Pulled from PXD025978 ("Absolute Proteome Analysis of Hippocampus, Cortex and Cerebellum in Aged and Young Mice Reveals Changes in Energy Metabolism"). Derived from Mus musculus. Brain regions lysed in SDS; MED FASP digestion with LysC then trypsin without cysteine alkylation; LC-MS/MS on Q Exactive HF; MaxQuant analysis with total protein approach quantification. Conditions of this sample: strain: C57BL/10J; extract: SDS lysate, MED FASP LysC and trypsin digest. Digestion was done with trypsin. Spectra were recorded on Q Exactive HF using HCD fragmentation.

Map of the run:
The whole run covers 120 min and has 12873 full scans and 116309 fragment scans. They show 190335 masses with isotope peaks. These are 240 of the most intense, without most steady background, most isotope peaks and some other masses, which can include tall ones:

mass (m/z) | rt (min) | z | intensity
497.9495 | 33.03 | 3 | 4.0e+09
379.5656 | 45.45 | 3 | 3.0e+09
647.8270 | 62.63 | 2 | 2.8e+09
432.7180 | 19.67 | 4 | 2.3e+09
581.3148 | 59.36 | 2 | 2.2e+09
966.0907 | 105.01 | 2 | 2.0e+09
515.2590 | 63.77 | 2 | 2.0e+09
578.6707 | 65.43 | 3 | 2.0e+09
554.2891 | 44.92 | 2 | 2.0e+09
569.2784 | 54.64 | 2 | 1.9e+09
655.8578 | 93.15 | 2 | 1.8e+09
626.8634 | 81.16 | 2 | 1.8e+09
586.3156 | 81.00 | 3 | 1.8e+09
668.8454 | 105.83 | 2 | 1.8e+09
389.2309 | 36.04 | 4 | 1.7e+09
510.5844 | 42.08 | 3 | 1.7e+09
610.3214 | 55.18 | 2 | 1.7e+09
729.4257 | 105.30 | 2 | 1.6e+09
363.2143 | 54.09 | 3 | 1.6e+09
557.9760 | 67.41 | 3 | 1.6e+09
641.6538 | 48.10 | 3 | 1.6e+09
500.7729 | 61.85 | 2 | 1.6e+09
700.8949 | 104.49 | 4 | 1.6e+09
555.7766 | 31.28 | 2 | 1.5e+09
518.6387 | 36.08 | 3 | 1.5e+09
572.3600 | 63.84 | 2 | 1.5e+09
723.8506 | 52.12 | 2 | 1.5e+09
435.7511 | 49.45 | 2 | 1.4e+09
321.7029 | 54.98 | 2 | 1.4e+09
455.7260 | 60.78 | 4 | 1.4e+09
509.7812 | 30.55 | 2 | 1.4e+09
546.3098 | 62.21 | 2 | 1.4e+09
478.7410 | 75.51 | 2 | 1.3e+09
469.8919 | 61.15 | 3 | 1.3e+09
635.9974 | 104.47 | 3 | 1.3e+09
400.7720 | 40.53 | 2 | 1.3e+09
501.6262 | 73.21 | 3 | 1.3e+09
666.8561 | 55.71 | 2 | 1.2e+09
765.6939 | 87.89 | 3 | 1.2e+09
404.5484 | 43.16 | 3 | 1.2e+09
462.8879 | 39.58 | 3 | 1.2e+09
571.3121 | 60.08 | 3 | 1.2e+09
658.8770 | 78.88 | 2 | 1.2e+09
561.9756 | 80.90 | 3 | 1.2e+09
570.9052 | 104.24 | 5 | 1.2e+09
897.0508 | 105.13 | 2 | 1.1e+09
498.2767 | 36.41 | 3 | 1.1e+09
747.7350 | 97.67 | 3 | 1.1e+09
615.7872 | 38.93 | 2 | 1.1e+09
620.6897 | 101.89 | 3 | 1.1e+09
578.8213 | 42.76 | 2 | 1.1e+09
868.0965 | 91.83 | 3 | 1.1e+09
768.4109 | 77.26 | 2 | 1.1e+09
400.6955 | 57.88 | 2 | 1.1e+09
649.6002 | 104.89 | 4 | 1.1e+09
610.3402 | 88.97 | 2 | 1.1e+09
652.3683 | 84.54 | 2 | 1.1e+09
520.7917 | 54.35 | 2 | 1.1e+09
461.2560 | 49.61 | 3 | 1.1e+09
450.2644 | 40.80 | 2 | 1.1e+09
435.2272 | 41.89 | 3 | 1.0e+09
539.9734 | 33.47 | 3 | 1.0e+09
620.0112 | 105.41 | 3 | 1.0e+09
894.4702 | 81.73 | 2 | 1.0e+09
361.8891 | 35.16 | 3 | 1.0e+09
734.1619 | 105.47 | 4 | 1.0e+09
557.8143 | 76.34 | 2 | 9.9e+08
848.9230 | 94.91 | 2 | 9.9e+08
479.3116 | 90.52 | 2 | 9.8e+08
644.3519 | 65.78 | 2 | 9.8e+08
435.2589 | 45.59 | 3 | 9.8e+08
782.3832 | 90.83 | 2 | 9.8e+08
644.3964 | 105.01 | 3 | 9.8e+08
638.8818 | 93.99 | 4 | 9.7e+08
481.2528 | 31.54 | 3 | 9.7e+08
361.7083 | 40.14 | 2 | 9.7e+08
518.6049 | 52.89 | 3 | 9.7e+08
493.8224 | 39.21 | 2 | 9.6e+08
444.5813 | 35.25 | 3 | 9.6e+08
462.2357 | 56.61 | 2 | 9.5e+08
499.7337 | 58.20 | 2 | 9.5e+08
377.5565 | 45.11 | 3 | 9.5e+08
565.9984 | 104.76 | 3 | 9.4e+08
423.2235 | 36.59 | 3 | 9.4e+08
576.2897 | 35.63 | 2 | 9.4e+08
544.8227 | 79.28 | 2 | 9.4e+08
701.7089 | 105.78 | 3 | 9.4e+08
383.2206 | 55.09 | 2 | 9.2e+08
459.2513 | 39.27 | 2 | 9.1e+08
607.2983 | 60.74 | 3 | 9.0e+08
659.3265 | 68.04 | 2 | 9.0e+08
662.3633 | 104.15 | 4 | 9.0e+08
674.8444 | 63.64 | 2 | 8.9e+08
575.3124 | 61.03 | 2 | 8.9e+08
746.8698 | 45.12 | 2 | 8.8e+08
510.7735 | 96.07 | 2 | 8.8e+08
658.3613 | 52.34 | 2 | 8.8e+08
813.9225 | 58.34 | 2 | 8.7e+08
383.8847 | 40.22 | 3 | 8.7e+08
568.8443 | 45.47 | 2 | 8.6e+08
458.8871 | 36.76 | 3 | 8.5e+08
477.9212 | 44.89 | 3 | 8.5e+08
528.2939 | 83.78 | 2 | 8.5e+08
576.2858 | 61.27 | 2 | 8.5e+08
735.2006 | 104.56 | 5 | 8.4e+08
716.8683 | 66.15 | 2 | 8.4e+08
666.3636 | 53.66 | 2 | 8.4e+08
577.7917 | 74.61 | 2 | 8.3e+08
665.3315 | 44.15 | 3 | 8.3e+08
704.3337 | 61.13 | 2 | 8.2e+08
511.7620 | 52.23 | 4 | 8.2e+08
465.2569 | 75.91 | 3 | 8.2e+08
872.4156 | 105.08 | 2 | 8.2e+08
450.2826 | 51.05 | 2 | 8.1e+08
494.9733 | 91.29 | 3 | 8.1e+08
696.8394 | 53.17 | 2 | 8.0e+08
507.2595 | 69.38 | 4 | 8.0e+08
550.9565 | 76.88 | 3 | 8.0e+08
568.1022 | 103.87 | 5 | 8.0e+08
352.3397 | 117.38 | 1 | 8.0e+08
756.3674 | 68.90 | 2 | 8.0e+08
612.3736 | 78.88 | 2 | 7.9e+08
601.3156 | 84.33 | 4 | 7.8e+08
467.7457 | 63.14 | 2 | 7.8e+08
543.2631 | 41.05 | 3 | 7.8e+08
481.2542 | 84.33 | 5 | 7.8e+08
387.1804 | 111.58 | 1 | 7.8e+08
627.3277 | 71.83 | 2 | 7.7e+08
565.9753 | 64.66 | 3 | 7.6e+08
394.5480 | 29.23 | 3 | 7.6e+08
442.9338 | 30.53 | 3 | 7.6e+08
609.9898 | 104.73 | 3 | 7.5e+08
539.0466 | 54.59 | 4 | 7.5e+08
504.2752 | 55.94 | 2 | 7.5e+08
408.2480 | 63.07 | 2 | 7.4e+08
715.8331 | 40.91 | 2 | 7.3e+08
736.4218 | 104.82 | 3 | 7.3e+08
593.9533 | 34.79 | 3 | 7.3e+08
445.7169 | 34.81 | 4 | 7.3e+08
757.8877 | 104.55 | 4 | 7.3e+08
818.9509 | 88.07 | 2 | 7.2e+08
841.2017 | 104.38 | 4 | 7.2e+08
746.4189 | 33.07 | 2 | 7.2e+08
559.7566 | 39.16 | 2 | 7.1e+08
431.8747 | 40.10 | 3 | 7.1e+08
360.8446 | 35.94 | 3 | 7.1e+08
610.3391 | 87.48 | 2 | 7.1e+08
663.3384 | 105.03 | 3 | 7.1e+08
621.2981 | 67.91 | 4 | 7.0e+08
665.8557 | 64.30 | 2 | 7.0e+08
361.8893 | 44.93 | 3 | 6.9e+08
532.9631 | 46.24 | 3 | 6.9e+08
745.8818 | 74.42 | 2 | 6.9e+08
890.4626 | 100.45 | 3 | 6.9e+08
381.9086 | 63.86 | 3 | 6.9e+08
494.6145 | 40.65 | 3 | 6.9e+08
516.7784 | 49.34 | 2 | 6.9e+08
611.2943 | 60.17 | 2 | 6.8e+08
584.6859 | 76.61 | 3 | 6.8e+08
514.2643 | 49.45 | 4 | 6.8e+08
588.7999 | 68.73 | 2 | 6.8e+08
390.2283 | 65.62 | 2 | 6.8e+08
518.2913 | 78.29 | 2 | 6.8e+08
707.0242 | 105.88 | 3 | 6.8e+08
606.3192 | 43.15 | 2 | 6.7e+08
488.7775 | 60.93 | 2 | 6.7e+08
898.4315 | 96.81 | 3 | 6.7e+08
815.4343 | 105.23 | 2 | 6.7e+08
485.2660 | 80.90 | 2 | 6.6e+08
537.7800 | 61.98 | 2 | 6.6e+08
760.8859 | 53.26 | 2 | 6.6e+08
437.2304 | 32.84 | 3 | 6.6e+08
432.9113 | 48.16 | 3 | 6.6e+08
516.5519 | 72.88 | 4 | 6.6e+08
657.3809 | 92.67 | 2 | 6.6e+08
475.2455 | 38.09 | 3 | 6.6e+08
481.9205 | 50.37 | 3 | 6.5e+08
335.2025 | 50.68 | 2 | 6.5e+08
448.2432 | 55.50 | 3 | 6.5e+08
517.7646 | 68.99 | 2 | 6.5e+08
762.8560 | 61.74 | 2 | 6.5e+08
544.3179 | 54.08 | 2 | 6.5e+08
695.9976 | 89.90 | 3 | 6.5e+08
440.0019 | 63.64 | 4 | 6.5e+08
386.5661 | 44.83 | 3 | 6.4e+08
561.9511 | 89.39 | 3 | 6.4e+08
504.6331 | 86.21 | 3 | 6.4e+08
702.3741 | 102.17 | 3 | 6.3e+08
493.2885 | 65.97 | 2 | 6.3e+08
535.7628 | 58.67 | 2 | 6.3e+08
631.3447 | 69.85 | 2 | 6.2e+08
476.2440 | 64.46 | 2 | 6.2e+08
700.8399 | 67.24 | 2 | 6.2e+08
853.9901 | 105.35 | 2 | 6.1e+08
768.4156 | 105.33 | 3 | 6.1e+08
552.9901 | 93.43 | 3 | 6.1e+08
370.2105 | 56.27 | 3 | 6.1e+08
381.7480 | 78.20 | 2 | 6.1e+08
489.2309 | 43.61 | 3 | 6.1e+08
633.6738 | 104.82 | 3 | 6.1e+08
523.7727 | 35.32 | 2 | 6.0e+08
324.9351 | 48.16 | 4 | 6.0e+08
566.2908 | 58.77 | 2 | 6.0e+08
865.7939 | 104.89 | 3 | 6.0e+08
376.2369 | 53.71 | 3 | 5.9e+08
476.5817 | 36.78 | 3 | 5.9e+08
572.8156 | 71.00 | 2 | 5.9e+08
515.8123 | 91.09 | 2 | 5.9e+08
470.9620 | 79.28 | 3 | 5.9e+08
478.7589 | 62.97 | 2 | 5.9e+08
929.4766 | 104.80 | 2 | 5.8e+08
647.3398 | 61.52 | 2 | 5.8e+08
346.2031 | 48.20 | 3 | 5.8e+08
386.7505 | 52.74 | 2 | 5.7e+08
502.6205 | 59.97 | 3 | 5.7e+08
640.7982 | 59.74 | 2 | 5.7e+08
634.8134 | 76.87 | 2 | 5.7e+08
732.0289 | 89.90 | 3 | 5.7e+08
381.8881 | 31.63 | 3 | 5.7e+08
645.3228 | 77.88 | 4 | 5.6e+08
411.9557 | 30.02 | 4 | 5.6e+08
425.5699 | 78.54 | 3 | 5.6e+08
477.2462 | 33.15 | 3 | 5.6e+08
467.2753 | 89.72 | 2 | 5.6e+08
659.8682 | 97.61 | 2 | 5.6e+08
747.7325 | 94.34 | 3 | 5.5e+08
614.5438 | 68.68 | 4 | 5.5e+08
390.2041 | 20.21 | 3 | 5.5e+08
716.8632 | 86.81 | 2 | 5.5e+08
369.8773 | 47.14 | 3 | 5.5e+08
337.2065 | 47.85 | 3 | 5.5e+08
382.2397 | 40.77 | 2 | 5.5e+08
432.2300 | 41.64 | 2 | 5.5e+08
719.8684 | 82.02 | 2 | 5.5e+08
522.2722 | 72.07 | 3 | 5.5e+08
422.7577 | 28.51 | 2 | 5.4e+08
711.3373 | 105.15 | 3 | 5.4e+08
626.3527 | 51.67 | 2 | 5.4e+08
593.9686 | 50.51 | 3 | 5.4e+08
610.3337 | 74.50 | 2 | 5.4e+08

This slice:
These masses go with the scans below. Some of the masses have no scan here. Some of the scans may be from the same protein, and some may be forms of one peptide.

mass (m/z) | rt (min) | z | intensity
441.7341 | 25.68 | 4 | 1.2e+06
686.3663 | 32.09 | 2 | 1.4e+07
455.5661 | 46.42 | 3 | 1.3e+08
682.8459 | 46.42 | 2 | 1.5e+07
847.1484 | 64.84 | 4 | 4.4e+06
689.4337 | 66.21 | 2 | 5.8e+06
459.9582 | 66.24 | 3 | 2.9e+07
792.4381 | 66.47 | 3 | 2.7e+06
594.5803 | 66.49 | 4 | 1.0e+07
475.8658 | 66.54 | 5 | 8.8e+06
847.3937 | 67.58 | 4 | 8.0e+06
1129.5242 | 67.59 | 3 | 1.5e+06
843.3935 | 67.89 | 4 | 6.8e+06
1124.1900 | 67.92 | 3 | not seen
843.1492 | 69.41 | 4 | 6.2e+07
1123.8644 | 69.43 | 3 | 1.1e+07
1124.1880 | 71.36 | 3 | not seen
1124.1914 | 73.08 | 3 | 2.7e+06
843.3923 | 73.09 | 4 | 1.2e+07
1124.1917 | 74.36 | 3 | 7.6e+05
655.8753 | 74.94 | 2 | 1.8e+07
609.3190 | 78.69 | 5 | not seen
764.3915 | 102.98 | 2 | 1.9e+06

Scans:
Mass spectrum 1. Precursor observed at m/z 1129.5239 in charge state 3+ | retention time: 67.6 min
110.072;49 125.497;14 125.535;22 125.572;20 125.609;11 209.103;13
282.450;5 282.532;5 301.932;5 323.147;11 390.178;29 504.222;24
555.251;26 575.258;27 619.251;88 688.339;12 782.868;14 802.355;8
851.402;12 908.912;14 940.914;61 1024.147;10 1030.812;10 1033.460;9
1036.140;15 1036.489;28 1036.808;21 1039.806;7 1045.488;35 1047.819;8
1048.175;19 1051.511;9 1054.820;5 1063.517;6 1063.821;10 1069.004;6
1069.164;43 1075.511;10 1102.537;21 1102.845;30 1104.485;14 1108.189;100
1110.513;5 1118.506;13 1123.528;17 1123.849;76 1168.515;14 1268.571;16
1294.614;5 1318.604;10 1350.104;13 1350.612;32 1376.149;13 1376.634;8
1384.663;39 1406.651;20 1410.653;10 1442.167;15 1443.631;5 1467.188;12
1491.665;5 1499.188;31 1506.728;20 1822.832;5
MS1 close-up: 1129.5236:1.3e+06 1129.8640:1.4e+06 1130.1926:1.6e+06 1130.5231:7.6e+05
Explained peaks:
* 390.18 = y(3)
* 575.26 = y(5)
* 688.34 = y(6)
* 851.40 = y(7)
* 1051.51 = y(9)
* 1506.73 = y(15)
* 1822.83 = y(19)
* 1384.66 = y(28)²⁺
* 504.22 = b(4)
* 619.25 = b(5)
* 782.87 = b(14)²⁺
* 940.91 = b(18)²⁺
* 1033.46 = b(21)²⁺
* 1104.49 = b(23)²⁺
* 1168.52 = b(24)²⁺
* 1268.57 = b(26)²⁺
* 1350.10 = b(27)²⁺
* 1406.65 = b(28)²⁺
* 1442.17 = b(29)²⁺
* 1499.19 = b(30)²⁺
* 1376.15 = y(28)-NH3²⁺
* 555.25 = b(5)-CH4SO
* 802.36 = b(15)-H2O²⁺
* 1108.19 = precursor-CH4SO³⁺
* 1123.53 = precursor-H2O³⁺
* 1123.85 = precursor-NH3³⁺
* 209.10 = int(HA)
* 323.15 = int(ANH)
* 110.07 = imm(H)
* 1350.61 = b(27)²⁺ 13C
Match: RAEM[Oxidation]N[Deamidated]GLAAQGRYEGSGDGGAAAQSLYIANHAY
Match confidence: 85%
Source protein: Fructose-bisphosphate aldolase C (Aldoc, P05063)

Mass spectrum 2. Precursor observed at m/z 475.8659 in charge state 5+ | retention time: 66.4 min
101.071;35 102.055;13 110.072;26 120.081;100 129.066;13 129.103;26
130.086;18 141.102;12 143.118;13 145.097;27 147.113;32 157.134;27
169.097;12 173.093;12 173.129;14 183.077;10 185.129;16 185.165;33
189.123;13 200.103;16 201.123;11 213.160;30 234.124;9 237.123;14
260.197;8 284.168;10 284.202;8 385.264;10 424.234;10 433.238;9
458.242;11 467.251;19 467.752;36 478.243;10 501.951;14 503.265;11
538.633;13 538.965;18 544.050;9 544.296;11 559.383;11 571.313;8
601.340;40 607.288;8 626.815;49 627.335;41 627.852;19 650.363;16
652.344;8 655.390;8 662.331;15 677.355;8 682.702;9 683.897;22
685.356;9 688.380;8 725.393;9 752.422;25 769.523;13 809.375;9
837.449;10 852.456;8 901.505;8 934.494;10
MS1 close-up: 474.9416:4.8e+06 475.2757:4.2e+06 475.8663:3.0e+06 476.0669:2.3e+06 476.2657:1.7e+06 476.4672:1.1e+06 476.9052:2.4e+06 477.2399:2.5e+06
Explained peaks:
* 147.11 = y(1)
* 260.20 = y(2)
* 683.90 = y(12)²⁺
* 752.42 = y(13)²⁺
* 501.95 = y(13)³⁺
* 901.51 = y(16)²⁺
* 601.34 = y(16)³⁺
* 650.36 = y(17)³⁺
* 688.38 = y(18)³⁺
* 185.13 = b(2)
* 677.36 = b(13)²⁺
* 129.10 = y(1)-H2O
* 130.09 = y(1)-NH3
* 157.13 = a(2)
* 101.07 = imm(Q)
* 102.06 = imm(E)
* 110.07 = imm(H)
* 120.08 = imm(F)
Match: IAQNFGLQHLSSGHLLRENLK
Match confidence: 90%
Source protein: Adenylate kinase 4, mitochondrial (Ak4, Q9WUR9)

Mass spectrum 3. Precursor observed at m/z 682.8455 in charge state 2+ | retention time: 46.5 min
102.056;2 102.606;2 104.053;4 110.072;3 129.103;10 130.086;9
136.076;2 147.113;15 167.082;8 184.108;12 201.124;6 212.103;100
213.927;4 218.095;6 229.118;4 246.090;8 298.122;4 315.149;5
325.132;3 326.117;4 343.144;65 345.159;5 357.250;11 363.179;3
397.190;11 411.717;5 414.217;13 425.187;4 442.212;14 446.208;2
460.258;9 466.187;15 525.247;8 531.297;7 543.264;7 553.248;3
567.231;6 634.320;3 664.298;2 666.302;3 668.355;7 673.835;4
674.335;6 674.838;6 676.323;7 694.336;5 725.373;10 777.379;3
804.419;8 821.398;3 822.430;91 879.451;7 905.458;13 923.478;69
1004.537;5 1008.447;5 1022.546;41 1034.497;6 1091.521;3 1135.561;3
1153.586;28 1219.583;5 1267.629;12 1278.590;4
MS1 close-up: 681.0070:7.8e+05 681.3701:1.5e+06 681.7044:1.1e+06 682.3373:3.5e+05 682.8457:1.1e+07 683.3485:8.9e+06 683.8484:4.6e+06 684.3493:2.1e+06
Explained peaks:
* 147.11 = y(1)
* 357.25 = y(3)
* 460.26 = y(4)
* 531.30 = y(5)
* 668.36 = y(6)
* 725.37 = y(7)
* 822.43 = y(8)
* 411.72 = y(8)²⁺
* 923.48 = y(9)
* 1022.55 = y(10)
* 1153.59 = y(11)
* 1267.63 = y(12)
* 634.32 = y(12)²⁺
* 212.10 = b(2)
* 343.14 = b(3)
* 442.21 = b(4)
* 543.26 = b(5)
* 1008.45 = b(10)
* 553.25 = b(11)²⁺
* 129.10 = y(1)-H2O
* 130.09 = y(1)-NH3
* 905.46 = y(9)-H2O
* 1004.54 = y(10)-H2O
* 325.13 = b(3)-H2O
* 326.12 = b(3)-NH3
* 425.19 = b(4)-NH3
* 525.25 = b(5)-H2O
* 184.11 = a(2)
* 315.15 = a(3)
* 414.22 = a(4)
* 673.84 = precursor-H2O²⁺
* 674.34 = precursor-NH3²⁺
* 201.12 = int(VT)
* 218.10 = int(NM-CO)
* 246.09 = int(NM)
* 345.16 = int(NMV)
* 363.18 = int(PGHA)
* 446.21 = int(NMVT)
* 466.19 = int(PGHAC)
* 104.05 = imm(M)
* 110.07 = imm(H)
* 674.84 = precursor-NH3²⁺ 13C
Match: PNMVTPGHACPIK
Match confidence: 99%
Source protein: Fructose-bisphosphate aldolase C (Aldoc, P05063)

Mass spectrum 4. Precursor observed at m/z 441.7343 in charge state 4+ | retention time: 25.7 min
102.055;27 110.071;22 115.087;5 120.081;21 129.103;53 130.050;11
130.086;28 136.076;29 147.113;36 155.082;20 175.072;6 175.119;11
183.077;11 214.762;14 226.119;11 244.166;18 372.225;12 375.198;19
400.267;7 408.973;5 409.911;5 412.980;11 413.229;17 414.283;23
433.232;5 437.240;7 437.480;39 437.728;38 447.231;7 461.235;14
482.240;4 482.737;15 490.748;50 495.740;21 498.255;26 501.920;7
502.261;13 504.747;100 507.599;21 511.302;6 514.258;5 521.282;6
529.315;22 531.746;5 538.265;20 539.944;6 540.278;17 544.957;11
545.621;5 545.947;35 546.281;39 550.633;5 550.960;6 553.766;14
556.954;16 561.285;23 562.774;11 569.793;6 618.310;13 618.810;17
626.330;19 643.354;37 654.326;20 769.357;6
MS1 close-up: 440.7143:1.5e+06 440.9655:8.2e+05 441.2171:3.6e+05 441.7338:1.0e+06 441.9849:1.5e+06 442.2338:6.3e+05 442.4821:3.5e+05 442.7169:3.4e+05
Explained peaks:
* 147.11 = y(1)
* 244.17 = y(2)
* 400.27 = y(3)
* 529.32 = y(4)
* 643.35 = y(5)
* 521.28 = y(13)³⁺
* 412.98 = y(14)⁴⁺
* 461.24 = b(8)²⁺
* 504.75 = b(9)²⁺
* 561.29 = b(10)²⁺
* 618.31 = b(11)²⁺
* 507.60 = b(13)³⁺
* 539.94 = b(14)³⁺
* 129.10 = y(1)-H2O
* 130.09 = y(1)-NH3
* 511.30 = y(4)-H2O
* 626.33 = y(5)-NH3
* 413.23 = y(7)-H2O²⁺
* 495.74 = b(9)-H2O²⁺
* 175.07 = a(2)
* 437.24 = precursor-H2O⁴⁺
* 437.48 = precursor-NH3⁴⁺
* 102.06 = imm(E)
* 120.08 = imm(F)
* 437.73 = precursor-NH3⁴⁺ 13C
* 618.81 = b(11)²⁺ 13C
Match: DSFRARSTSLNERPK
Match confidence: 99%
Source protein: Tuberin (Tsc2, Q61037)

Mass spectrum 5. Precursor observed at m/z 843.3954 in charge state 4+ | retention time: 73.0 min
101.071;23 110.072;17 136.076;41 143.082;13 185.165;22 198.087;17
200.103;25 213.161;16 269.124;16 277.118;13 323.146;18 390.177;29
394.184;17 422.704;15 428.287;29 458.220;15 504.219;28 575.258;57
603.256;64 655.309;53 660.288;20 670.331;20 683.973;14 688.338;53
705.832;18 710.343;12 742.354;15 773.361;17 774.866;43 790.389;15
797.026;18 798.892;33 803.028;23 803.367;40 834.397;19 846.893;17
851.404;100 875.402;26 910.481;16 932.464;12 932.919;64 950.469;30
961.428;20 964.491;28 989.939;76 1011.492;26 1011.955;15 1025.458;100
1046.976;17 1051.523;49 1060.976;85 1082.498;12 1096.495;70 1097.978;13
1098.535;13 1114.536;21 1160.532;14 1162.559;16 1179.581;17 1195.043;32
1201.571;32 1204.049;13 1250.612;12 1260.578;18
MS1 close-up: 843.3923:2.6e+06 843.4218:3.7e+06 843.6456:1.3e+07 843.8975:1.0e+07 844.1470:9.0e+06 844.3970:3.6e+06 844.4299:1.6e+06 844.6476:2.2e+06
Against scan 1, the neutral mass is about 16.00 Da lighter. Shared peaks include scan 1's y(3), y(5), y(6), y(7) and y(9). Shifted by that mass, divided by the ion's charge: that scan's b(5) to 603.26, b(14)²⁺ to 774.87, b(18)²⁺ to 932.92, b(21)²⁺ to 1025.46, b(23)²⁺ to 1096.50.
Explained peaks:
* 390.18 = y(3)
* 504.22 = y(4)
* 575.26 = y(5)
* 688.34 = y(6)
* 851.40 = y(7)
* 964.49 = y(8)
* 1051.52 = y(9)
* 1179.58 = y(10)
* 1250.61 = y(11)
* 603.26 = b(5)
* 773.36 = b(7)
* 422.70 = b(8)²⁺
* 458.22 = b(9)²⁺
* 710.34 = b(13)²⁺
* 774.87 = b(14)²⁺
* 846.89 = b(16)²⁺
* 875.40 = b(17)²⁺
* 932.92 = b(18)²⁺
* 961.43 = b(19)²⁺
* 989.94 = b(20)²⁺
* 1025.46 = b(21)²⁺
* 683.97 = b(21)³⁺
* 1060.98 = b(22)²⁺
* 1096.50 = b(23)²⁺
* 1160.53 = b(24)²⁺
* 1204.05 = b(25)²⁺
* 803.03 = b(25)³⁺
* 1260.58 = b(26)²⁺
* 1162.56 = y(10)-NH3
* 1082.50 = b(11)-H2O
* 1195.04 = b(25)-H2O²⁺
* 143.08 = int(AA)
* 200.10 = int(AQ)
* 323.15 = int(ANH)
* 394.18 = int(ANHA)
* 101.07 = imm(Q)
* 110.07 = imm(H)
* 136.08 = imm(Y)
* 803.37 = b(25)³⁺ 13C
Match: RAEMN[Deamidated]GLAAQGRYEGSGDGGAAAQSLYIANHAY
Match confidence: 95%
Source protein: Fructose-bisphosphate aldolase C (Aldoc, P05063)

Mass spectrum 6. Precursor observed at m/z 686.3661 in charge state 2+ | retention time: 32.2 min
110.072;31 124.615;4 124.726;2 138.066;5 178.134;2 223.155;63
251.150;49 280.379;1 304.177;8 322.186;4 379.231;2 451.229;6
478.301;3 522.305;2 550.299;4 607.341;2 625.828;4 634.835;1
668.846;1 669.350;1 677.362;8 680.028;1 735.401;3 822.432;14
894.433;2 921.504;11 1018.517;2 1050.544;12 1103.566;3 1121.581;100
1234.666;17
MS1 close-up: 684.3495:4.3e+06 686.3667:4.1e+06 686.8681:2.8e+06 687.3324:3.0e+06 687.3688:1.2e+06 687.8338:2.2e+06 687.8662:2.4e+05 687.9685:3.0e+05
Explained peaks: none
Match: none found

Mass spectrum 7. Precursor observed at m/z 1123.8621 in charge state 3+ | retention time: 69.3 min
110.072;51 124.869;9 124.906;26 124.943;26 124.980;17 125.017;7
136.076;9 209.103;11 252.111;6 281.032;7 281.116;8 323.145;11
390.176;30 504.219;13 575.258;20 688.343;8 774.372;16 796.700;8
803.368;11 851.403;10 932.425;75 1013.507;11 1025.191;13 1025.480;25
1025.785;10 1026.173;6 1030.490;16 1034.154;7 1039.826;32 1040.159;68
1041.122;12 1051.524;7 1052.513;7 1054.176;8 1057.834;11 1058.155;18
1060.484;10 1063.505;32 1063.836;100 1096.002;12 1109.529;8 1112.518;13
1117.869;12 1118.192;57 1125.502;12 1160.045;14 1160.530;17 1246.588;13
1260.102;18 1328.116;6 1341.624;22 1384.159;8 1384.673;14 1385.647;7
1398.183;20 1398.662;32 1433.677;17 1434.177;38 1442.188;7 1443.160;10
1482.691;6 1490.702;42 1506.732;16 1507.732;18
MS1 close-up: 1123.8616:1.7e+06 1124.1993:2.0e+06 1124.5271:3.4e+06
Compared with scan 5, this peptide measures about 0.99 Da lighter. The peaks in common include scan 5's y(3), y(4), y(5), y(6), y(7) and y(9). Moved by the same mass, divided by the ion's charge: scan 5's b(14)²⁺ to 774.37, b(18)²⁺ to 932.43, b(22)²⁺ to 1060.48, b(23)²⁺ to 1096.00, b(24)²⁺ to 1160.05.
Explained peaks:
* 390.18 = y(3)
* 504.22 = y(4)
* 575.26 = y(5)
* 688.34 = y(6)
* 851.40 = y(7)
* 1051.52 = y(9)
* 1506.73 = y(15)
* 1384.67 = y(28)²⁺
* 774.37 = b(14)²⁺
* 932.43 = b(18)²⁺
* 1060.48 = b(22)²⁺
* 1096.00 = b(23)²⁺
* 1160.05 = b(24)²⁺
* 1260.10 = b(26)²⁺
* 1341.62 = b(27)²⁺
* 1398.18 = b(28)²⁺
* 1433.68 = b(29)²⁺
* 1490.70 = b(30)²⁺
* 1025.48 = b(10)-NH3
* 1117.87 = precursor-H2O³⁺
* 1118.19 = precursor-NH3³⁺
* 209.10 = int(HA)
* 252.11 = int(NH)
* 323.15 = int(ANH)
* 110.07 = imm(H)
* 136.08 = imm(Y)
* 1434.18 = b(29)²⁺ 13C
* 1507.73 = y(15) 13C
Match: RAEMNGLAAQGRYEGSGDGGAAAQSLYIANHAY
Match confidence: 90%
Source protein: Fructose-bisphosphate aldolase C (Aldoc, P05063)

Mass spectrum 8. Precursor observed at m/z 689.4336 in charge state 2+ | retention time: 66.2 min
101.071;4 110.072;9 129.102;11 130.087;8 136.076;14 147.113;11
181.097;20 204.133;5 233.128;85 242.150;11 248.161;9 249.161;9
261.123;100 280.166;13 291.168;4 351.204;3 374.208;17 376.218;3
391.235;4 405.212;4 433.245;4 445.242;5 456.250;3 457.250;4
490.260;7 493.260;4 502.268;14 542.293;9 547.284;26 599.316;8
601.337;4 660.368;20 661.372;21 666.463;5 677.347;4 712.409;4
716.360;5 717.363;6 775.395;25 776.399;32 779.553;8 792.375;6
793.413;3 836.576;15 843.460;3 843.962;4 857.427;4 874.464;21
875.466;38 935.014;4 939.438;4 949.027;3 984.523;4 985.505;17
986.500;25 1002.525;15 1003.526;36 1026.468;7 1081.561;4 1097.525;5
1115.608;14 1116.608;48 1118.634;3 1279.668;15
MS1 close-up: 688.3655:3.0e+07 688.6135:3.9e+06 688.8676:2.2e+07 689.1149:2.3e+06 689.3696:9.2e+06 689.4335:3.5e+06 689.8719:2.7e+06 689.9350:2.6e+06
Explained peaks:
* 147.11 = y(1)
* 204.13 = y(2)
* 291.17 = y(3)
* 445.24 = y(5)
* 542.29 = y(6)
* 599.32 = y(7)
* 712.41 = y(8)
* 666.46 = b(6)
* 779.55 = b(7)
* 836.58 = b(8)
* 129.10 = y(1)-H2O
* 130.09 = y(1)-NH3
Match: LLRAVILGPPGSGK
Match confidence: 90%
Source protein: Adenylate kinase 4, mitochondrial (Ak4, Q9WUR9)

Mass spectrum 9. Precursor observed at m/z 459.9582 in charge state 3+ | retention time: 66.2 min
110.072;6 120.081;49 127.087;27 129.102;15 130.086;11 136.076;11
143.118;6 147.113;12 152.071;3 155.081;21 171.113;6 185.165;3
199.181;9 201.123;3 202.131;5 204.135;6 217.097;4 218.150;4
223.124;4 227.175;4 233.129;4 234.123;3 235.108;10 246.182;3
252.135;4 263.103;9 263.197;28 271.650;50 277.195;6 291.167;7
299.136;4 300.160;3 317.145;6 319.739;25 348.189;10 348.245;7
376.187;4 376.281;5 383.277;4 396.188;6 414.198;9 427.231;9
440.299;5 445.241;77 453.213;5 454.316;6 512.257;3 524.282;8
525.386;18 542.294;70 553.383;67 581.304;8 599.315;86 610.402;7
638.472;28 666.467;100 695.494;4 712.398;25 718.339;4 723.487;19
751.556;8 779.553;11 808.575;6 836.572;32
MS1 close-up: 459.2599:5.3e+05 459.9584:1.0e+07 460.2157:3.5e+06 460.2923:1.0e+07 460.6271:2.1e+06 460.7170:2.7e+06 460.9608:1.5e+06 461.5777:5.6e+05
The same neutral mass as scan 8, in a different charge state and at about the same time. Shared peaks include scan 8's b(8), y(1), y(2), y(3), y(5), y(6), y(7) and y(8).
Explained peaks:
* 147.11 = y(1)
* 204.14 = y(2)
* 291.17 = y(3)
* 348.19 = y(4)
* 445.24 = y(5)
* 223.12 = y(5)²⁺
* 542.29 = y(6)
* 271.65 = y(6)²⁺
* 599.32 = y(7)
* 300.16 = y(7)²⁺
* 712.40 = y(8)
* 227.18 = b(2)
* 383.28 = b(3)
* 454.32 = b(4)
* 553.38 = b(5)
* 277.20 = b(5)²⁺
* 666.47 = b(6)
* 779.55 = b(7)
* 836.57 = b(8)
* 129.10 = y(1)-H2O
* 130.09 = y(1)-NH3
* 427.23 = y(5)-H2O
* 524.28 = y(6)-H2O
* 581.30 = y(7)-H2O
* 199.18 = a(2)
* 525.39 = a(5)
* 638.47 = a(6)
* 751.56 = a(7)
* 808.58 = a(8)
* 127.09 = int(GP-CO)
* 143.12 = int(AV-CO)
* 155.08 = int(GP)
* 171.11 = int(AV)
* 252.14 = int(GPP)
* 299.14 = int(PGSG)
* 396.19 = int(PPGSG)
* 440.30 = int(LRAV)
Match: LLRAVILGPPGSGK
Match confidence: 99%
Source protein: Adenylate kinase 4, mitochondrial (Ak4, Q9WUR9)

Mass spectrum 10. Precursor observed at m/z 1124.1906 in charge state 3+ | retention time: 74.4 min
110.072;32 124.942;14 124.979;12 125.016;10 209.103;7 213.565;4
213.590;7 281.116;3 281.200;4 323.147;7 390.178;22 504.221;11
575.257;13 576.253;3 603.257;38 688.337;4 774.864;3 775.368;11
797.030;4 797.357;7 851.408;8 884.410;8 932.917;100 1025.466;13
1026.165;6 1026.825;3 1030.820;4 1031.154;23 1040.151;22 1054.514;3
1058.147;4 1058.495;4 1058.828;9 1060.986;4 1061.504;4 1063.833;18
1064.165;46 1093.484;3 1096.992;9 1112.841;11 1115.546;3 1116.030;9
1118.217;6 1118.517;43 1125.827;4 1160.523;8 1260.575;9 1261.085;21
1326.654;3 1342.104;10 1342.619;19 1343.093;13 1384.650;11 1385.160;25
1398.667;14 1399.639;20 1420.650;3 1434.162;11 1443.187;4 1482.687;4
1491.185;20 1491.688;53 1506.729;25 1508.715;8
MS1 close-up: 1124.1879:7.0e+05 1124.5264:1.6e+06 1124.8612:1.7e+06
The same neutral mass as scan 5, at another charge. Shared peaks include that scan's b(22)²⁺, b(24)²⁺, b(26)²⁺, y(3), y(4), y(5), y(6) and y(7).
Explained peaks:
* 390.18 = y(3)
* 504.22 = y(4)
* 575.26 = y(5)
* 688.34 = y(6)
* 851.41 = y(7)
* 1506.73 = y(15)
* 1384.65 = y(28)²⁺
* 603.26 = b(5)
* 774.86 = b(14)²⁺
* 932.92 = b(18)²⁺
* 1025.47 = b(21)²⁺
* 1060.99 = b(22)²⁺
* 1160.52 = b(24)²⁺
* 1260.58 = b(26)²⁺
* 1342.10 = b(27)²⁺
* 1398.67 = b(28)²⁺
* 1434.16 = b(29)²⁺
* 1491.19 = b(30)²⁺
* 1482.69 = b(30)-NH3²⁺
* 1118.52 = precursor-NH3³⁺
* 209.10 = int(HA)
* 323.15 = int(ANH)
* 110.07 = imm(H)
* 1261.09 = b(26)²⁺ 13C
* 1385.16 = y(28)²⁺ 13C
* 1491.69 = b(30)²⁺ 13C
Match: RAEMN[Deamidated]GLAAQGRYEGSGDGGAAAQSLYIANHAY
Match confidence: 90%
Source protein: Fructose-bisphosphate aldolase C (Aldoc, P05063)

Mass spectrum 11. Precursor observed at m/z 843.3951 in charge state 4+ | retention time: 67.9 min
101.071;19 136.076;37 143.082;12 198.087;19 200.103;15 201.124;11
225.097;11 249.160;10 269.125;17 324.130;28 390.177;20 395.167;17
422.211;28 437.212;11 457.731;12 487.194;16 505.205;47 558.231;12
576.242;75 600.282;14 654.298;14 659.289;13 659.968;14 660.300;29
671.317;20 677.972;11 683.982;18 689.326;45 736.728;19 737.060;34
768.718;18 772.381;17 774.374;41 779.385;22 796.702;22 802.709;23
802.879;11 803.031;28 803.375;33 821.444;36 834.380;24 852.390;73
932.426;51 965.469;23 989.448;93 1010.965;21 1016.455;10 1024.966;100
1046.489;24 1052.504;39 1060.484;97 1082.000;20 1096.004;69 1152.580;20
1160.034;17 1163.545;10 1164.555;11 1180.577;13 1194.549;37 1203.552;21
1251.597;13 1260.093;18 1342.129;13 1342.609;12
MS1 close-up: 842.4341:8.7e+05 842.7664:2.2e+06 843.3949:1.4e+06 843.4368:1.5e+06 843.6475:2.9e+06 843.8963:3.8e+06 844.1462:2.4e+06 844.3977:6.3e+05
Against scan 7, the neutral mass is about 0.99 Da heavier. The peaks in common include scan 7's b(14)²⁺, b(18)²⁺, b(22)²⁺, b(23)²⁺, b(24)²⁺, b(26)²⁺ and y(3). Moved by the same mass: scan 7's y(4) to 505.21, y(5) to 576.24, y(6) to 689.33, y(7) to 852.39, y(9) to 1052.50.
Explained peaks:
* 390.18 = y(3)
* 505.21 = y(4)
* 576.24 = y(5)
* 689.33 = y(6)
* 852.39 = y(7)
* 965.47 = y(8)
* 1052.50 = y(9)
* 1180.58 = y(10)
* 1251.60 = y(11)
* 659.29 = b(6)
* 772.38 = b(7)
* 422.21 = b(8)²⁺
* 457.73 = b(9)²⁺
* 774.37 = b(14)²⁺
* 802.88 = b(15)²⁺
* 932.43 = b(18)²⁺
* 989.45 = b(20)²⁺
* 659.97 = b(20)³⁺
* 1024.97 = b(21)²⁺
* 1060.48 = b(22)²⁺
* 1096.00 = b(23)²⁺
* 1160.03 = b(24)²⁺
* 1203.55 = b(25)²⁺
* 802.71 = b(25)³⁺
* 1260.09 = b(26)²⁺
* 487.19 = y(4)-H2O
* 1163.55 = y(10)-NH3
* 1016.46 = b(21)-NH3²⁺
* 1194.55 = b(25)-H2O²⁺
* 143.08 = int(AA)
* 200.10 = int(AQ)
* 201.12 = int(SL)
* 324.13 = int(AN[Deamidated]H)
* 395.17 = int(AN[Deamidated]HA)
* 437.21 = int(IAN[Deamidated]H)
* 101.07 = imm(Q)
* 136.08 = imm(Y)
* 660.30 = b(20)³⁺ 13C
* 1164.56 = y(10)-NH3 13C
Match: RAEMNGLAAQGRYEGSGDGGAAAQSLYIAN[Deamidated]HAY
Match confidence: 98%
Source protein: Fructose-bisphosphate aldolase C (Aldoc, P05063)

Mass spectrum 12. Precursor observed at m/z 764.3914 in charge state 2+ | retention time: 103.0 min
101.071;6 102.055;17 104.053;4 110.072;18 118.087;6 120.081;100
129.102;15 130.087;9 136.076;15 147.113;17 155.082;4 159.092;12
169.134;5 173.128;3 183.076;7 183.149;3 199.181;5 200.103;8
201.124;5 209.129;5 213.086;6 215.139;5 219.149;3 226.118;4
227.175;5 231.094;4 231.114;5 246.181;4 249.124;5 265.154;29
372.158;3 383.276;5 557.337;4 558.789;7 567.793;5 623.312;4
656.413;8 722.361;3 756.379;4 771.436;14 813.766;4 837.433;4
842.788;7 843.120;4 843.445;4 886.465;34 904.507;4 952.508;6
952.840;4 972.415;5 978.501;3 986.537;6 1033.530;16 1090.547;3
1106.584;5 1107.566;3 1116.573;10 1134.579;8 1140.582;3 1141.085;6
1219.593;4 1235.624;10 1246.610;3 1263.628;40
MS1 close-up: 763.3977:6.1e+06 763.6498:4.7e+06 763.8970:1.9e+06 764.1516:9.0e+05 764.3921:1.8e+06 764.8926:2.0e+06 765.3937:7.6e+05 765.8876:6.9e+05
Explained peaks:
* 118.09 = y(1)
* 265.15 = y(2)
* 383.28 = b(3)
* 557.34 = b(5)
* 656.41 = b(6)
* 771.44 = b(7)
* 886.47 = b(8)
* 1033.53 = b(9)
* 1134.58 = b(10)
* 567.79 = b(10)²⁺
* 1263.63 = b(11)
* 1116.57 = b(10)-H2O
* 558.79 = b(10)-H2O²⁺
* 623.31 = b(11)-H2O²⁺
* 1106.58 = a(10)
* 1235.62 = a(11)
* 173.13 = int(IS-CO)
* 199.18 = int(LI-CO)
* 201.12 = int(IS)
* 227.18 = int(LI)
* 231.11 = int(FT-H2O)
* 249.12 = int(FT)
* 102.06 = imm(E)
* 120.08 = imm(F)
Match: RLISSVDDFTEFV
Match confidence: 99%
Source protein: Tuberin (Tsc2, Q61037)

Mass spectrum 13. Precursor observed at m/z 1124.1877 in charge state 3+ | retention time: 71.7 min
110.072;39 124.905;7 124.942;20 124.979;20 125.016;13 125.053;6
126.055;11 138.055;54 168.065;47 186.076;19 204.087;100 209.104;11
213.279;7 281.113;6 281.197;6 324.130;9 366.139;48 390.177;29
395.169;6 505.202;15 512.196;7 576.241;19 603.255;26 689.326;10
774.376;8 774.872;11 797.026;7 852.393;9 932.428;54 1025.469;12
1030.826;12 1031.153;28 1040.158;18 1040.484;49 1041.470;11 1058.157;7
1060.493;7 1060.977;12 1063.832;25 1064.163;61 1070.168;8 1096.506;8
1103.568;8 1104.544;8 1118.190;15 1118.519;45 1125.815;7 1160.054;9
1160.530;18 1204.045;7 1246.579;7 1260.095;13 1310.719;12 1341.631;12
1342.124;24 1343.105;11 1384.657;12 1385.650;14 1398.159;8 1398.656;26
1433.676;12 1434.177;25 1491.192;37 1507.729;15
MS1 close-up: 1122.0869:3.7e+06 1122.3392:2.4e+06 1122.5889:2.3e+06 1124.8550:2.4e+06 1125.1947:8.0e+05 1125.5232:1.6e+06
The same neutral mass as scan 11, at another charge, but 4 min later. Recurring here: that scan's b(18)²⁺, b(22)²⁺, b(26)²⁺, y(3), y(4), y(5), y(6) and y(7).
Explained peaks:
* 390.18 = y(3)
* 505.20 = y(4)
* 576.24 = y(5)
* 689.33 = y(6)
* 852.39 = y(7)
* 1507.73 = y(15)
* 774.38 = b(14)²⁺
* 932.43 = b(18)²⁺
* 1060.49 = b(22)²⁺
* 1260.10 = b(26)²⁺
* 1341.63 = b(27)²⁺
* 1398.16 = b(28)²⁺
* 1433.68 = b(29)²⁺
* 1491.19 = b(30)²⁺
* 1025.47 = b(10)-NH3
* 1118.19 = precursor-H2O³⁺
* 1118.52 = precursor-NH3³⁺
* 324.13 = int(AN[Deamidated]H)
* 395.17 = int(AN[Deamidated]HA)
* 110.07 = imm(H)
* 774.87 = b(14)²⁺ 13C
* 1342.12 = b(27)²⁺ 13C
* 1398.66 = b(28)²⁺ 13C
* 1434.18 = b(29)²⁺ 13C
Match: RAEMNGLAAQGRYEGSGDGGAAAQSLYIAN[Deamidated]HAY
Match confidence: 70%
Other candidates: RAEMN[Deamidated]GLAAQGRYEGSGDGGAAAQSLYIANHAY 15%
Same sequence; the site is what is uncertain.
Source protein: Fructose-bisphosphate aldolase C (Aldoc, P05063)

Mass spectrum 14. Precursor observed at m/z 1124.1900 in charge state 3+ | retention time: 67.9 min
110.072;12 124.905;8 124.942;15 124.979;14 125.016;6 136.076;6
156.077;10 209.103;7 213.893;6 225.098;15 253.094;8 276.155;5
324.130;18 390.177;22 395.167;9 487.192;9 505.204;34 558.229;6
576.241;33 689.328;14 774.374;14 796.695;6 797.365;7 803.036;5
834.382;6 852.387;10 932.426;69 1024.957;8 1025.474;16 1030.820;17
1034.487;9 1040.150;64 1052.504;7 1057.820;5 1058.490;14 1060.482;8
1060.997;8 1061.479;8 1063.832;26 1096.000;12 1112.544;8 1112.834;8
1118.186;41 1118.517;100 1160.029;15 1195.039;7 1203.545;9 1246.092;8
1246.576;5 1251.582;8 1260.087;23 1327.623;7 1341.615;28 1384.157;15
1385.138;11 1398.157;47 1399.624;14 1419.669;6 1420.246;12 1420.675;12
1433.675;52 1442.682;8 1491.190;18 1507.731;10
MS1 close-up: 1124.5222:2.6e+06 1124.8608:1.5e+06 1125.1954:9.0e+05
The same neutral mass as scan 11, in a different charge state and at about the same time. Shared peaks include scan 11's b(25)²⁺, b(26)²⁺, y(3), y(4), y(5), y(6), y(7) and y(9).
Explained peaks:
* 390.18 = y(3)
* 505.20 = y(4)
* 576.24 = y(5)
* 689.33 = y(6)
* 852.39 = y(7)
* 1052.50 = y(9)
* 1507.73 = y(15)
* 1385.14 = y(28)²⁺
* 774.37 = b(14)²⁺
* 932.43 = b(18)²⁺
* 1024.96 = b(21)²⁺
* 1060.48 = b(22)²⁺
* 1096.00 = b(23)²⁺
* 1160.03 = b(24)²⁺
* 1203.55 = b(25)²⁺
* 1260.09 = b(26)²⁺
* 1341.62 = b(27)²⁺
* 1398.16 = b(28)²⁺
* 1433.68 = b(29)²⁺
* 1491.19 = b(30)²⁺
* 487.19 = y(4)-H2O
* 1034.49 = y(9)-H2O
* 1025.47 = b(10)-NH3
* 1195.04 = b(25)-NH3²⁺
* 1118.19 = precursor-H2O³⁺
* 1118.52 = precursor-NH3³⁺
* 209.10 = int(HA)
* 225.10 = int(N[Deamidated]H-CO)
* 253.09 = int(N[Deamidated]H)
* 324.13 = int(AN[Deamidated]H)
* 395.17 = int(AN[Deamidated]HA)
* 110.07 = imm(H)
* 136.08 = imm(Y)
Match: RAEMNGLAAQGRYEGSGDGGAAAQSLYIAN[Deamidated]HAY
Match confidence: 90%
Source protein: Fructose-bisphosphate aldolase C (Aldoc, P05063)

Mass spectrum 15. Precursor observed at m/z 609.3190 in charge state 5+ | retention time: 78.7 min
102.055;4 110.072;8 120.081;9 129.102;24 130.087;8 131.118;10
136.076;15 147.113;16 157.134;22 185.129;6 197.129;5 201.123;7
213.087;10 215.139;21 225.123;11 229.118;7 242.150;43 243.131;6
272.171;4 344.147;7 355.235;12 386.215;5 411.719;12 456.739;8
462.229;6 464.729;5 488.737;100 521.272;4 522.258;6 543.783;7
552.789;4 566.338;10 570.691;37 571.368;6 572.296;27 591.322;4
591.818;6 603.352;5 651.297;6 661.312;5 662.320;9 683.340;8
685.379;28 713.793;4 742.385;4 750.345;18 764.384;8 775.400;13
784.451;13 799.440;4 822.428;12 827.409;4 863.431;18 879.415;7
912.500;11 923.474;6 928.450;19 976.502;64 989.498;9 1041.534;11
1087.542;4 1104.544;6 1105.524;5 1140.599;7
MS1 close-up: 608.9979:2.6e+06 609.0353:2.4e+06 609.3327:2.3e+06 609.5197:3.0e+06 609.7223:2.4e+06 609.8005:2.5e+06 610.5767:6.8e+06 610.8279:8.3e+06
Relative to scan 3, this peptide measures about 1677.88 Da heavier. Shared peaks include that scan's y(1), y(8), y(8)²⁺ and y(9).
Explained peaks:
* 147.11 = y(1)
* 822.43 = y(8)
* 411.72 = y(8)²⁺
* 923.47 = y(9)
* 683.34 = y(13)²⁺
* 185.13 = b(2)
* 661.31 = b(6)
* 462.23 = b(8)²⁺
* 662.32 = b(12)²⁺
* 775.40 = b(14)²⁺
* 928.45 = b(26)³⁺
* 129.10 = y(1)-H2O
* 130.09 = y(1)-NH3
* 157.13 = a(2)
* 102.06 = imm(E)
* 110.07 = imm(H)
* 136.08 = imm(Y)
Match: ALSDHHVYLEGTLLKPN[Deamidated]MVTPGHACPIK
Match confidence: 80%
Source protein: Fructose-bisphosphate aldolase C (Aldoc, P05063), if the peptide is right

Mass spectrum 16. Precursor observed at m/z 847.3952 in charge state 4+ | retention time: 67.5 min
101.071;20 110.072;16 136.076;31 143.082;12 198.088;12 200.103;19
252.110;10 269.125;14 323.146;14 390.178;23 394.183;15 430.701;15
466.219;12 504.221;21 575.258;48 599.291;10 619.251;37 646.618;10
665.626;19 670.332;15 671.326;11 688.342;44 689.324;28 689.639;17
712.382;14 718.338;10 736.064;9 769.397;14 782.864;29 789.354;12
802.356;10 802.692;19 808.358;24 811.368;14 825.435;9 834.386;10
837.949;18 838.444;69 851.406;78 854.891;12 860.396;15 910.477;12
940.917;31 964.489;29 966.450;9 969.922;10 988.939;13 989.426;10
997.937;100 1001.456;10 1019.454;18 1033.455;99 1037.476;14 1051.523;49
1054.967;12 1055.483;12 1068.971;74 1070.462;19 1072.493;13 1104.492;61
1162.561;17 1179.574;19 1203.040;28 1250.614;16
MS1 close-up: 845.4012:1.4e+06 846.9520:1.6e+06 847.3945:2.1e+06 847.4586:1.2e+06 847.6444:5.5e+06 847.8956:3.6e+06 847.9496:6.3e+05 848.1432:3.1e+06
Same neutral mass as scan 1, at another charge and at about the same time. The peaks in common include scan 1's b(18)²⁺, b(21)²⁺, b(23)²⁺, y(3), y(5), y(6), y(7) and y(9).
Explained peaks:
* 390.18 = y(3)
* 575.26 = y(5)
* 688.34 = y(6)
* 851.41 = y(7)
* 964.49 = y(8)
* 1051.52 = y(9)
* 1179.57 = y(10)
* 1250.61 = y(11)
* 504.22 = b(4)
* 619.25 = b(5)
* 789.35 = b(7)
* 860.40 = b(8)
* 430.70 = b(8)²⁺
* 466.22 = b(9)²⁺
* 718.34 = b(13)²⁺
* 782.86 = b(14)²⁺
* 811.37 = b(15)²⁺
* 854.89 = b(16)²⁺
* 940.92 = b(18)²⁺
* 646.62 = b(19)³⁺
* 997.94 = b(20)²⁺
* 665.63 = b(20)³⁺
* 1033.46 = b(21)²⁺
* 1068.97 = b(22)²⁺
* 1104.49 = b(23)²⁺
* 808.36 = b(25)³⁺
* 834.39 = y(7)-NH3
* 1162.56 = y(10)-NH3
* 988.94 = b(20)-H2O²⁺
* 989.43 = b(20)-NH3²⁺
* 1203.04 = b(25)-H2O²⁺
* 143.08 = int(AA)
* 200.10 = int(AQ)
* 252.11 = int(NH)
* 323.15 = int(ANH)
* 394.18 = int(ANHA)
* 101.07 = imm(Q)
* 110.07 = imm(H)
* 136.08 = imm(Y)
Match: RAEM[Oxidation]N[Deamidated]GLAAQGRYEGSGDGGAAAQSLYIANHAY
Match confidence: 95%
Source protein: Fructose-bisphosphate aldolase C (Aldoc, P05063)

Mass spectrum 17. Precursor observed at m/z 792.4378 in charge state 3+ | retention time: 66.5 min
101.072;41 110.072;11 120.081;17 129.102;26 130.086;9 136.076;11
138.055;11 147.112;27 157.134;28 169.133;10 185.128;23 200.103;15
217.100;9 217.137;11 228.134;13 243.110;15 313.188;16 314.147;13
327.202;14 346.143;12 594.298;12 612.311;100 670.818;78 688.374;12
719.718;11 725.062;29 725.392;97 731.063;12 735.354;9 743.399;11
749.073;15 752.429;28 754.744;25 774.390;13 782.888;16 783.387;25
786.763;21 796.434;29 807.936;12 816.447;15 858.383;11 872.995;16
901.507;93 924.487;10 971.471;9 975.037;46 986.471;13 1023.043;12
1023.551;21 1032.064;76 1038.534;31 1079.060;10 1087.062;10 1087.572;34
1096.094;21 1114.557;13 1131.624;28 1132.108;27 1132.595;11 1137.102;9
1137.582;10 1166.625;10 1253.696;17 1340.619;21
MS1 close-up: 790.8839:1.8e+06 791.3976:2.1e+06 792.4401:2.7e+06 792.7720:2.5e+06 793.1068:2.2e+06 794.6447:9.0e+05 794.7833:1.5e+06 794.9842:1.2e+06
Same neutral mass as scan 2, at another charge and at about the same time. Recurring here: scan 2's b(2), y(1), y(13)²⁺, y(16)²⁺ and y(18)³⁺.
Explained peaks:
* 147.11 = y(1)
* 1253.70 = y(11)
* 752.43 = y(13)²⁺
* 816.45 = y(14)²⁺
* 873.00 = y(15)²⁺
* 901.51 = y(16)²⁺
* 975.04 = y(17)²⁺
* 1032.06 = y(18)²⁺
* 688.37 = y(18)³⁺
* 1096.09 = y(19)²⁺
* 731.06 = y(19)³⁺
* 1131.62 = y(20)²⁺
* 754.74 = y(20)³⁺
* 185.13 = b(2)
* 313.19 = b(3)
* 129.10 = y(1)-H2O
* 130.09 = y(1)-NH3
* 807.94 = y(14)-NH3²⁺
* 1023.55 = y(18)-NH3²⁺
* 1087.57 = y(19)-NH3²⁺
* 157.13 = a(2)
* 786.76 = precursor-NH3³⁺
* 314.15 = int(AQN)
* 101.07 = imm(Q)
* 110.07 = imm(H)
* 120.08 = imm(F)
Match: IAQNFGLQHLSSGHLLRENLK
Match confidence: 99%
Source protein: Adenylate kinase 4, mitochondrial (Ak4, Q9WUR9)

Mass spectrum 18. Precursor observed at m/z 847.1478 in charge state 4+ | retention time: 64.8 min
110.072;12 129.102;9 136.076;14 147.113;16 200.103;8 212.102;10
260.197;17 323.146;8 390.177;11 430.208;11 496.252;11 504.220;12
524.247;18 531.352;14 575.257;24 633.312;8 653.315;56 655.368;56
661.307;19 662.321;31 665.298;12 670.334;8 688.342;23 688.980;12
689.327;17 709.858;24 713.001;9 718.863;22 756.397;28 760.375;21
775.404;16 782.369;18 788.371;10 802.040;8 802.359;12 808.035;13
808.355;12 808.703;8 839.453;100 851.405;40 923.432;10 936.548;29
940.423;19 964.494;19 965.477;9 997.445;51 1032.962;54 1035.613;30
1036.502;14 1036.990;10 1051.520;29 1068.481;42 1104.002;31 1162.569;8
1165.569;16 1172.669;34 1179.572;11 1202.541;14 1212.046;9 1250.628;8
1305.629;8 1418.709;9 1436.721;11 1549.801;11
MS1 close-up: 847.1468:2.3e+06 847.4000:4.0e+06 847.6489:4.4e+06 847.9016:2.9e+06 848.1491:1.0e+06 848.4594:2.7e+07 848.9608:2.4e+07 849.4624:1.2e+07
Against scan 1, this peptide measures about 0.99 Da lighter. The peaks in common include that scan's b(4), y(3), y(5), y(6), y(7) and y(9). Shifted by that mass, divided by the ion's charge: that scan's b(14)²⁺ to 782.37, b(18)²⁺ to 940.42, b(21)²⁺ to 1032.96, b(23)²⁺ to 1104.00.
Explained peaks:
* 390.18 = y(3)
* 575.26 = y(5)
* 688.34 = y(6)
* 851.41 = y(7)
* 964.49 = y(8)
* 1051.52 = y(9)
* 1179.57 = y(10)
* 1250.63 = y(11)
* 923.43 = y(28)³⁺
* 504.22 = b(4)
* 788.37 = b(7)
* 430.21 = b(8)²⁺
* 782.37 = b(14)²⁺
* 940.42 = b(18)²⁺
* 997.45 = b(20)²⁺
* 665.30 = b(20)³⁺
* 1032.96 = b(21)²⁺
* 688.98 = b(21)³⁺
* 1068.48 = b(22)²⁺
* 1104.00 = b(23)²⁺
* 808.04 = b(25)³⁺
* 802.36 = b(15)-NH3²⁺
* 1202.54 = b(25)-H2O²⁺
* 760.38 = a(7)
* 200.10 = int(AQ)
* 323.15 = int(ANH)
* 110.07 = imm(H)
* 136.08 = imm(Y)
Match: RAEM[Oxidation]NGLAAQGRYEGSGDGGAAAQSLYIANHAY
Match confidence: 99%
Source protein: Fructose-bisphosphate aldolase C (Aldoc, P05063)

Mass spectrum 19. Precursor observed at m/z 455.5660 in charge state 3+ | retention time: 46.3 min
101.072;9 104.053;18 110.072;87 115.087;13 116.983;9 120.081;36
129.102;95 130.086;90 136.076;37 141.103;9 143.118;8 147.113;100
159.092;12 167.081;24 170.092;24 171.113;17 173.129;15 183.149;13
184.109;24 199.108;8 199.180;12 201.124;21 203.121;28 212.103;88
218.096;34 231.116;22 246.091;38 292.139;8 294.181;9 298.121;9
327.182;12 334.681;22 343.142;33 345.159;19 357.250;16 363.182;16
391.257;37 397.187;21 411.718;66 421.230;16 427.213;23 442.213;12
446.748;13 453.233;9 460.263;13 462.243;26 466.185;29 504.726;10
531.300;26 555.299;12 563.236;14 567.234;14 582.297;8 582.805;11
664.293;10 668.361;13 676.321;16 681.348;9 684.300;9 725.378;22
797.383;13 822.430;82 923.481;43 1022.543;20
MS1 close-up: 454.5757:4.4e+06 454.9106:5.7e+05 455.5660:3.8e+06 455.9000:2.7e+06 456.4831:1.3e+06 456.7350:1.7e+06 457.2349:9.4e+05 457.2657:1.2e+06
The same neutral mass as scan 3, at another charge and at about the same time. Shared peaks include scan 3's y(4), y(5), y(6), y(7), y(8), y(8)²⁺, y(9) and y(10).
Explained peaks:
* 147.11 = y(1)
* 357.25 = y(3)
* 460.26 = y(4)
* 531.30 = y(5)
* 668.36 = y(6)
* 334.68 = y(6)²⁺
* 725.38 = y(7)
* 822.43 = y(8)
* 411.72 = y(8)²⁺
* 923.48 = y(9)
* 462.24 = y(9)²⁺
* 1022.54 = y(10)
* 212.10 = b(2)
* 343.14 = b(3)
* 442.21 = b(4)
* 504.73 = b(10)²⁺
* 129.10 = y(1)-H2O
* 130.09 = y(1)-NH3
* 453.23 = y(9)-H2O²⁺
* 184.11 = a(2)
* 171.11 = int(TP-CO)
* 173.13 = int(VT-CO)
* 199.11 = int(TP)
* 201.12 = int(VT)
* 203.12 = int(MV-CO)
* 218.10 = int(NM-CO)
* 231.12 = int(MV)
* 246.09 = int(NM)
* 292.14 = int(PGH)
* 345.16 = int(NMV)
* 466.19 = int(PGHAC)
* 563.24 = int(PGHACP)
* 104.05 = imm(M)
* 110.07 = imm(H)
Match: PNMVTPGHACPIK
Match confidence: 99%
Source protein: Fructose-bisphosphate aldolase C (Aldoc, P05063)

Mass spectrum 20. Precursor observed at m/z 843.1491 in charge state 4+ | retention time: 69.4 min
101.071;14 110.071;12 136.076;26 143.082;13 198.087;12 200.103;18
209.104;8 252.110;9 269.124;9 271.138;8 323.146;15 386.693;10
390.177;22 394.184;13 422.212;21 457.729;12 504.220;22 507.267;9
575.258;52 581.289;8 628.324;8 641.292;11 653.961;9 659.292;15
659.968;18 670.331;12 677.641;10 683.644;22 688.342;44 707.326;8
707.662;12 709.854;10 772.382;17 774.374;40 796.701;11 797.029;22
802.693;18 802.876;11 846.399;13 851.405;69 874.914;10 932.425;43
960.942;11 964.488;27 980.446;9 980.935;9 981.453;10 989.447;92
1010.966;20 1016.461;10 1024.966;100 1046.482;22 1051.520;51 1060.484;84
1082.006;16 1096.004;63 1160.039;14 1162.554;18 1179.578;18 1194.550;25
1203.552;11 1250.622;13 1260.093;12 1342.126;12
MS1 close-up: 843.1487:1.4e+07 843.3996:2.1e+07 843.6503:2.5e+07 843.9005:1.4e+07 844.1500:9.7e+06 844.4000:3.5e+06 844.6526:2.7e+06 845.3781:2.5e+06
Same neutral mass as scan 7, in a different charge state and at about the same time. Shared peaks include scan 7's b(24)²⁺, b(26)²⁺, y(3), y(4), y(5), y(6), y(7) and y(9).
Explained peaks:
* 390.18 = y(3)
* 504.22 = y(4)
* 575.26 = y(5)
* 688.34 = y(6)
* 851.41 = y(7)
* 964.49 = y(8)
* 1051.52 = y(9)
* 1179.58 = y(10)
* 1250.62 = y(11)
* 659.29 = b(6)
* 772.38 = b(7)
* 386.69 = b(7)²⁺
* 422.21 = b(8)²⁺
* 457.73 = b(9)²⁺
* 628.32 = b(12)²⁺
* 709.85 = b(13)²⁺
* 774.37 = b(14)²⁺
* 802.88 = b(15)²⁺
* 846.40 = b(16)²⁺
* 874.91 = b(17)²⁺
* 932.43 = b(18)²⁺
* 960.94 = b(19)²⁺
* 989.45 = b(20)²⁺
* 659.97 = b(20)³⁺
* 1024.97 = b(21)²⁺
* 683.64 = b(21)³⁺
* 1060.48 = b(22)²⁺
* 707.33 = b(22)³⁺
* 1096.00 = b(23)²⁺
* 1160.04 = b(24)²⁺
* 1203.55 = b(25)²⁺
* 802.69 = b(25)³⁺
* 1260.09 = b(26)²⁺
* 1162.55 = y(10)-NH3
* 581.29 = y(10)-H2O²⁺
* 641.29 = b(6)-H2O
* 980.45 = b(20)-H2O²⁺
* 980.94 = b(20)-NH3²⁺
* 1016.46 = b(21)-NH3²⁺
* 1194.55 = b(25)-H2O²⁺
* 143.08 = int(AA)
* 200.10 = int(AQ)
* 209.10 = int(HA)
* 252.11 = int(NH)
* 271.14 = int(AAQ)
* 323.15 = int(ANH)
* 394.18 = int(ANHA)
* 101.07 = imm(Q)
* 110.07 = imm(H)
* 136.08 = imm(Y)
* 707.66 = b(22)³⁺ 13C
Match: RAEMNGLAAQGRYEGSGDGGAAAQSLYIANHAY
Match confidence: 98%
Source protein: Fructose-bisphosphate aldolase C (Aldoc, P05063)

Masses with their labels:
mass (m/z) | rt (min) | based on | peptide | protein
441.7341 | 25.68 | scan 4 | DSFRARSTSLNERPK | Tsc2
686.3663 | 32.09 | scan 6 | unknown | -
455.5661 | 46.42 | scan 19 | PNMVTPGHACPIK | Aldoc
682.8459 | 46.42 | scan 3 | PNMVTPGHACPIK | Aldoc
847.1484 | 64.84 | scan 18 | RAEM[Oxidation]NGLAAQGRYEGSGDGGAAAQSLYIANHAY | Aldoc
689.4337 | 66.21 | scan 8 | LLRAVILGPPGSGK | Ak4
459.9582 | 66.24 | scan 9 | LLRAVILGPPGSGK | Ak4
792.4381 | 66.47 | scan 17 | IAQNFGLQHLSSGHLLRENLK | Ak4
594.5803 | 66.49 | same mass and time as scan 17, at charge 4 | IAQNFGLQHLSSGHLLRENLK | Ak4
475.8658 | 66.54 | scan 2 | IAQNFGLQHLSSGHLLRENLK | Ak4
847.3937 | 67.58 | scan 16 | RAEM[Oxidation]N[Deamidated]GLAAQGRYEGSGDGGAAAQSLYIANHAY | Aldoc
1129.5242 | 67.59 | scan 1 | RAEM[Oxidation]N[Deamidated]GLAAQGRYEGSGDGGAAAQSLYIANHAY | Aldoc
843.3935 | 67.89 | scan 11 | RAEMNGLAAQGRYEGSGDGGAAAQSLYIAN[Deamidated]HAY | Aldoc
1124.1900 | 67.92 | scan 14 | RAEMNGLAAQGRYEGSGDGGAAAQSLYIAN[Deamidated]HAY | Aldoc
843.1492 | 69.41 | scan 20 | RAEMNGLAAQGRYEGSGDGGAAAQSLYIANHAY | Aldoc
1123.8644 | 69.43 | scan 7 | RAEMNGLAAQGRYEGSGDGGAAAQSLYIANHAY | Aldoc
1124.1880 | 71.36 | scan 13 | RAEMNGLAAQGRYEGSGDGGAAAQSLYIAN[Deamidated]HAY (site uncertain) | Aldoc
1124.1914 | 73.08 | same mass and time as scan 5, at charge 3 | RAEMN[Deamidated]GLAAQGRYEGSGDGGAAAQSLYIANHAY | Aldoc
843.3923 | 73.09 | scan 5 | RAEMN[Deamidated]GLAAQGRYEGSGDGGAAAQSLYIANHAY | Aldoc
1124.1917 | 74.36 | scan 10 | RAEMN[Deamidated]GLAAQGRYEGSGDGGAAAQSLYIANHAY | Aldoc
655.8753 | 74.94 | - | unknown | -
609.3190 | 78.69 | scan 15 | ALSDHHVYLEGTLLKPN[Deamidated]MVTPGHACPIK (uncertain) | Aldoc, if the peptide is right
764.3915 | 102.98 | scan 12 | RLISSVDDFTEFV | Tsc2

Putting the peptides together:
- Scans 1, 3, 5, 7, 10, 11, 13, 14, 16, 18, 19 and 20: 2 peptides of Fructose-bisphosphate aldolase C (Aldoc, P05063). These scans cover residues 231-243 and 331-363 of its 363 residues. Scan 15 may belong here too.
- Scans 2, 8, 9 and 17: 2 peptides of Adenylate kinase 4, mitochondrial (Ak4, Q9WUR9). These scans cover residues 5-18 and 25-45 of its 223 residues.
- Scans 4 and 12: 2 peptides of Tuberin (Tsc2, Q61037). These scans cover residues 931-945 and 1802-1814 of its 1814 residues.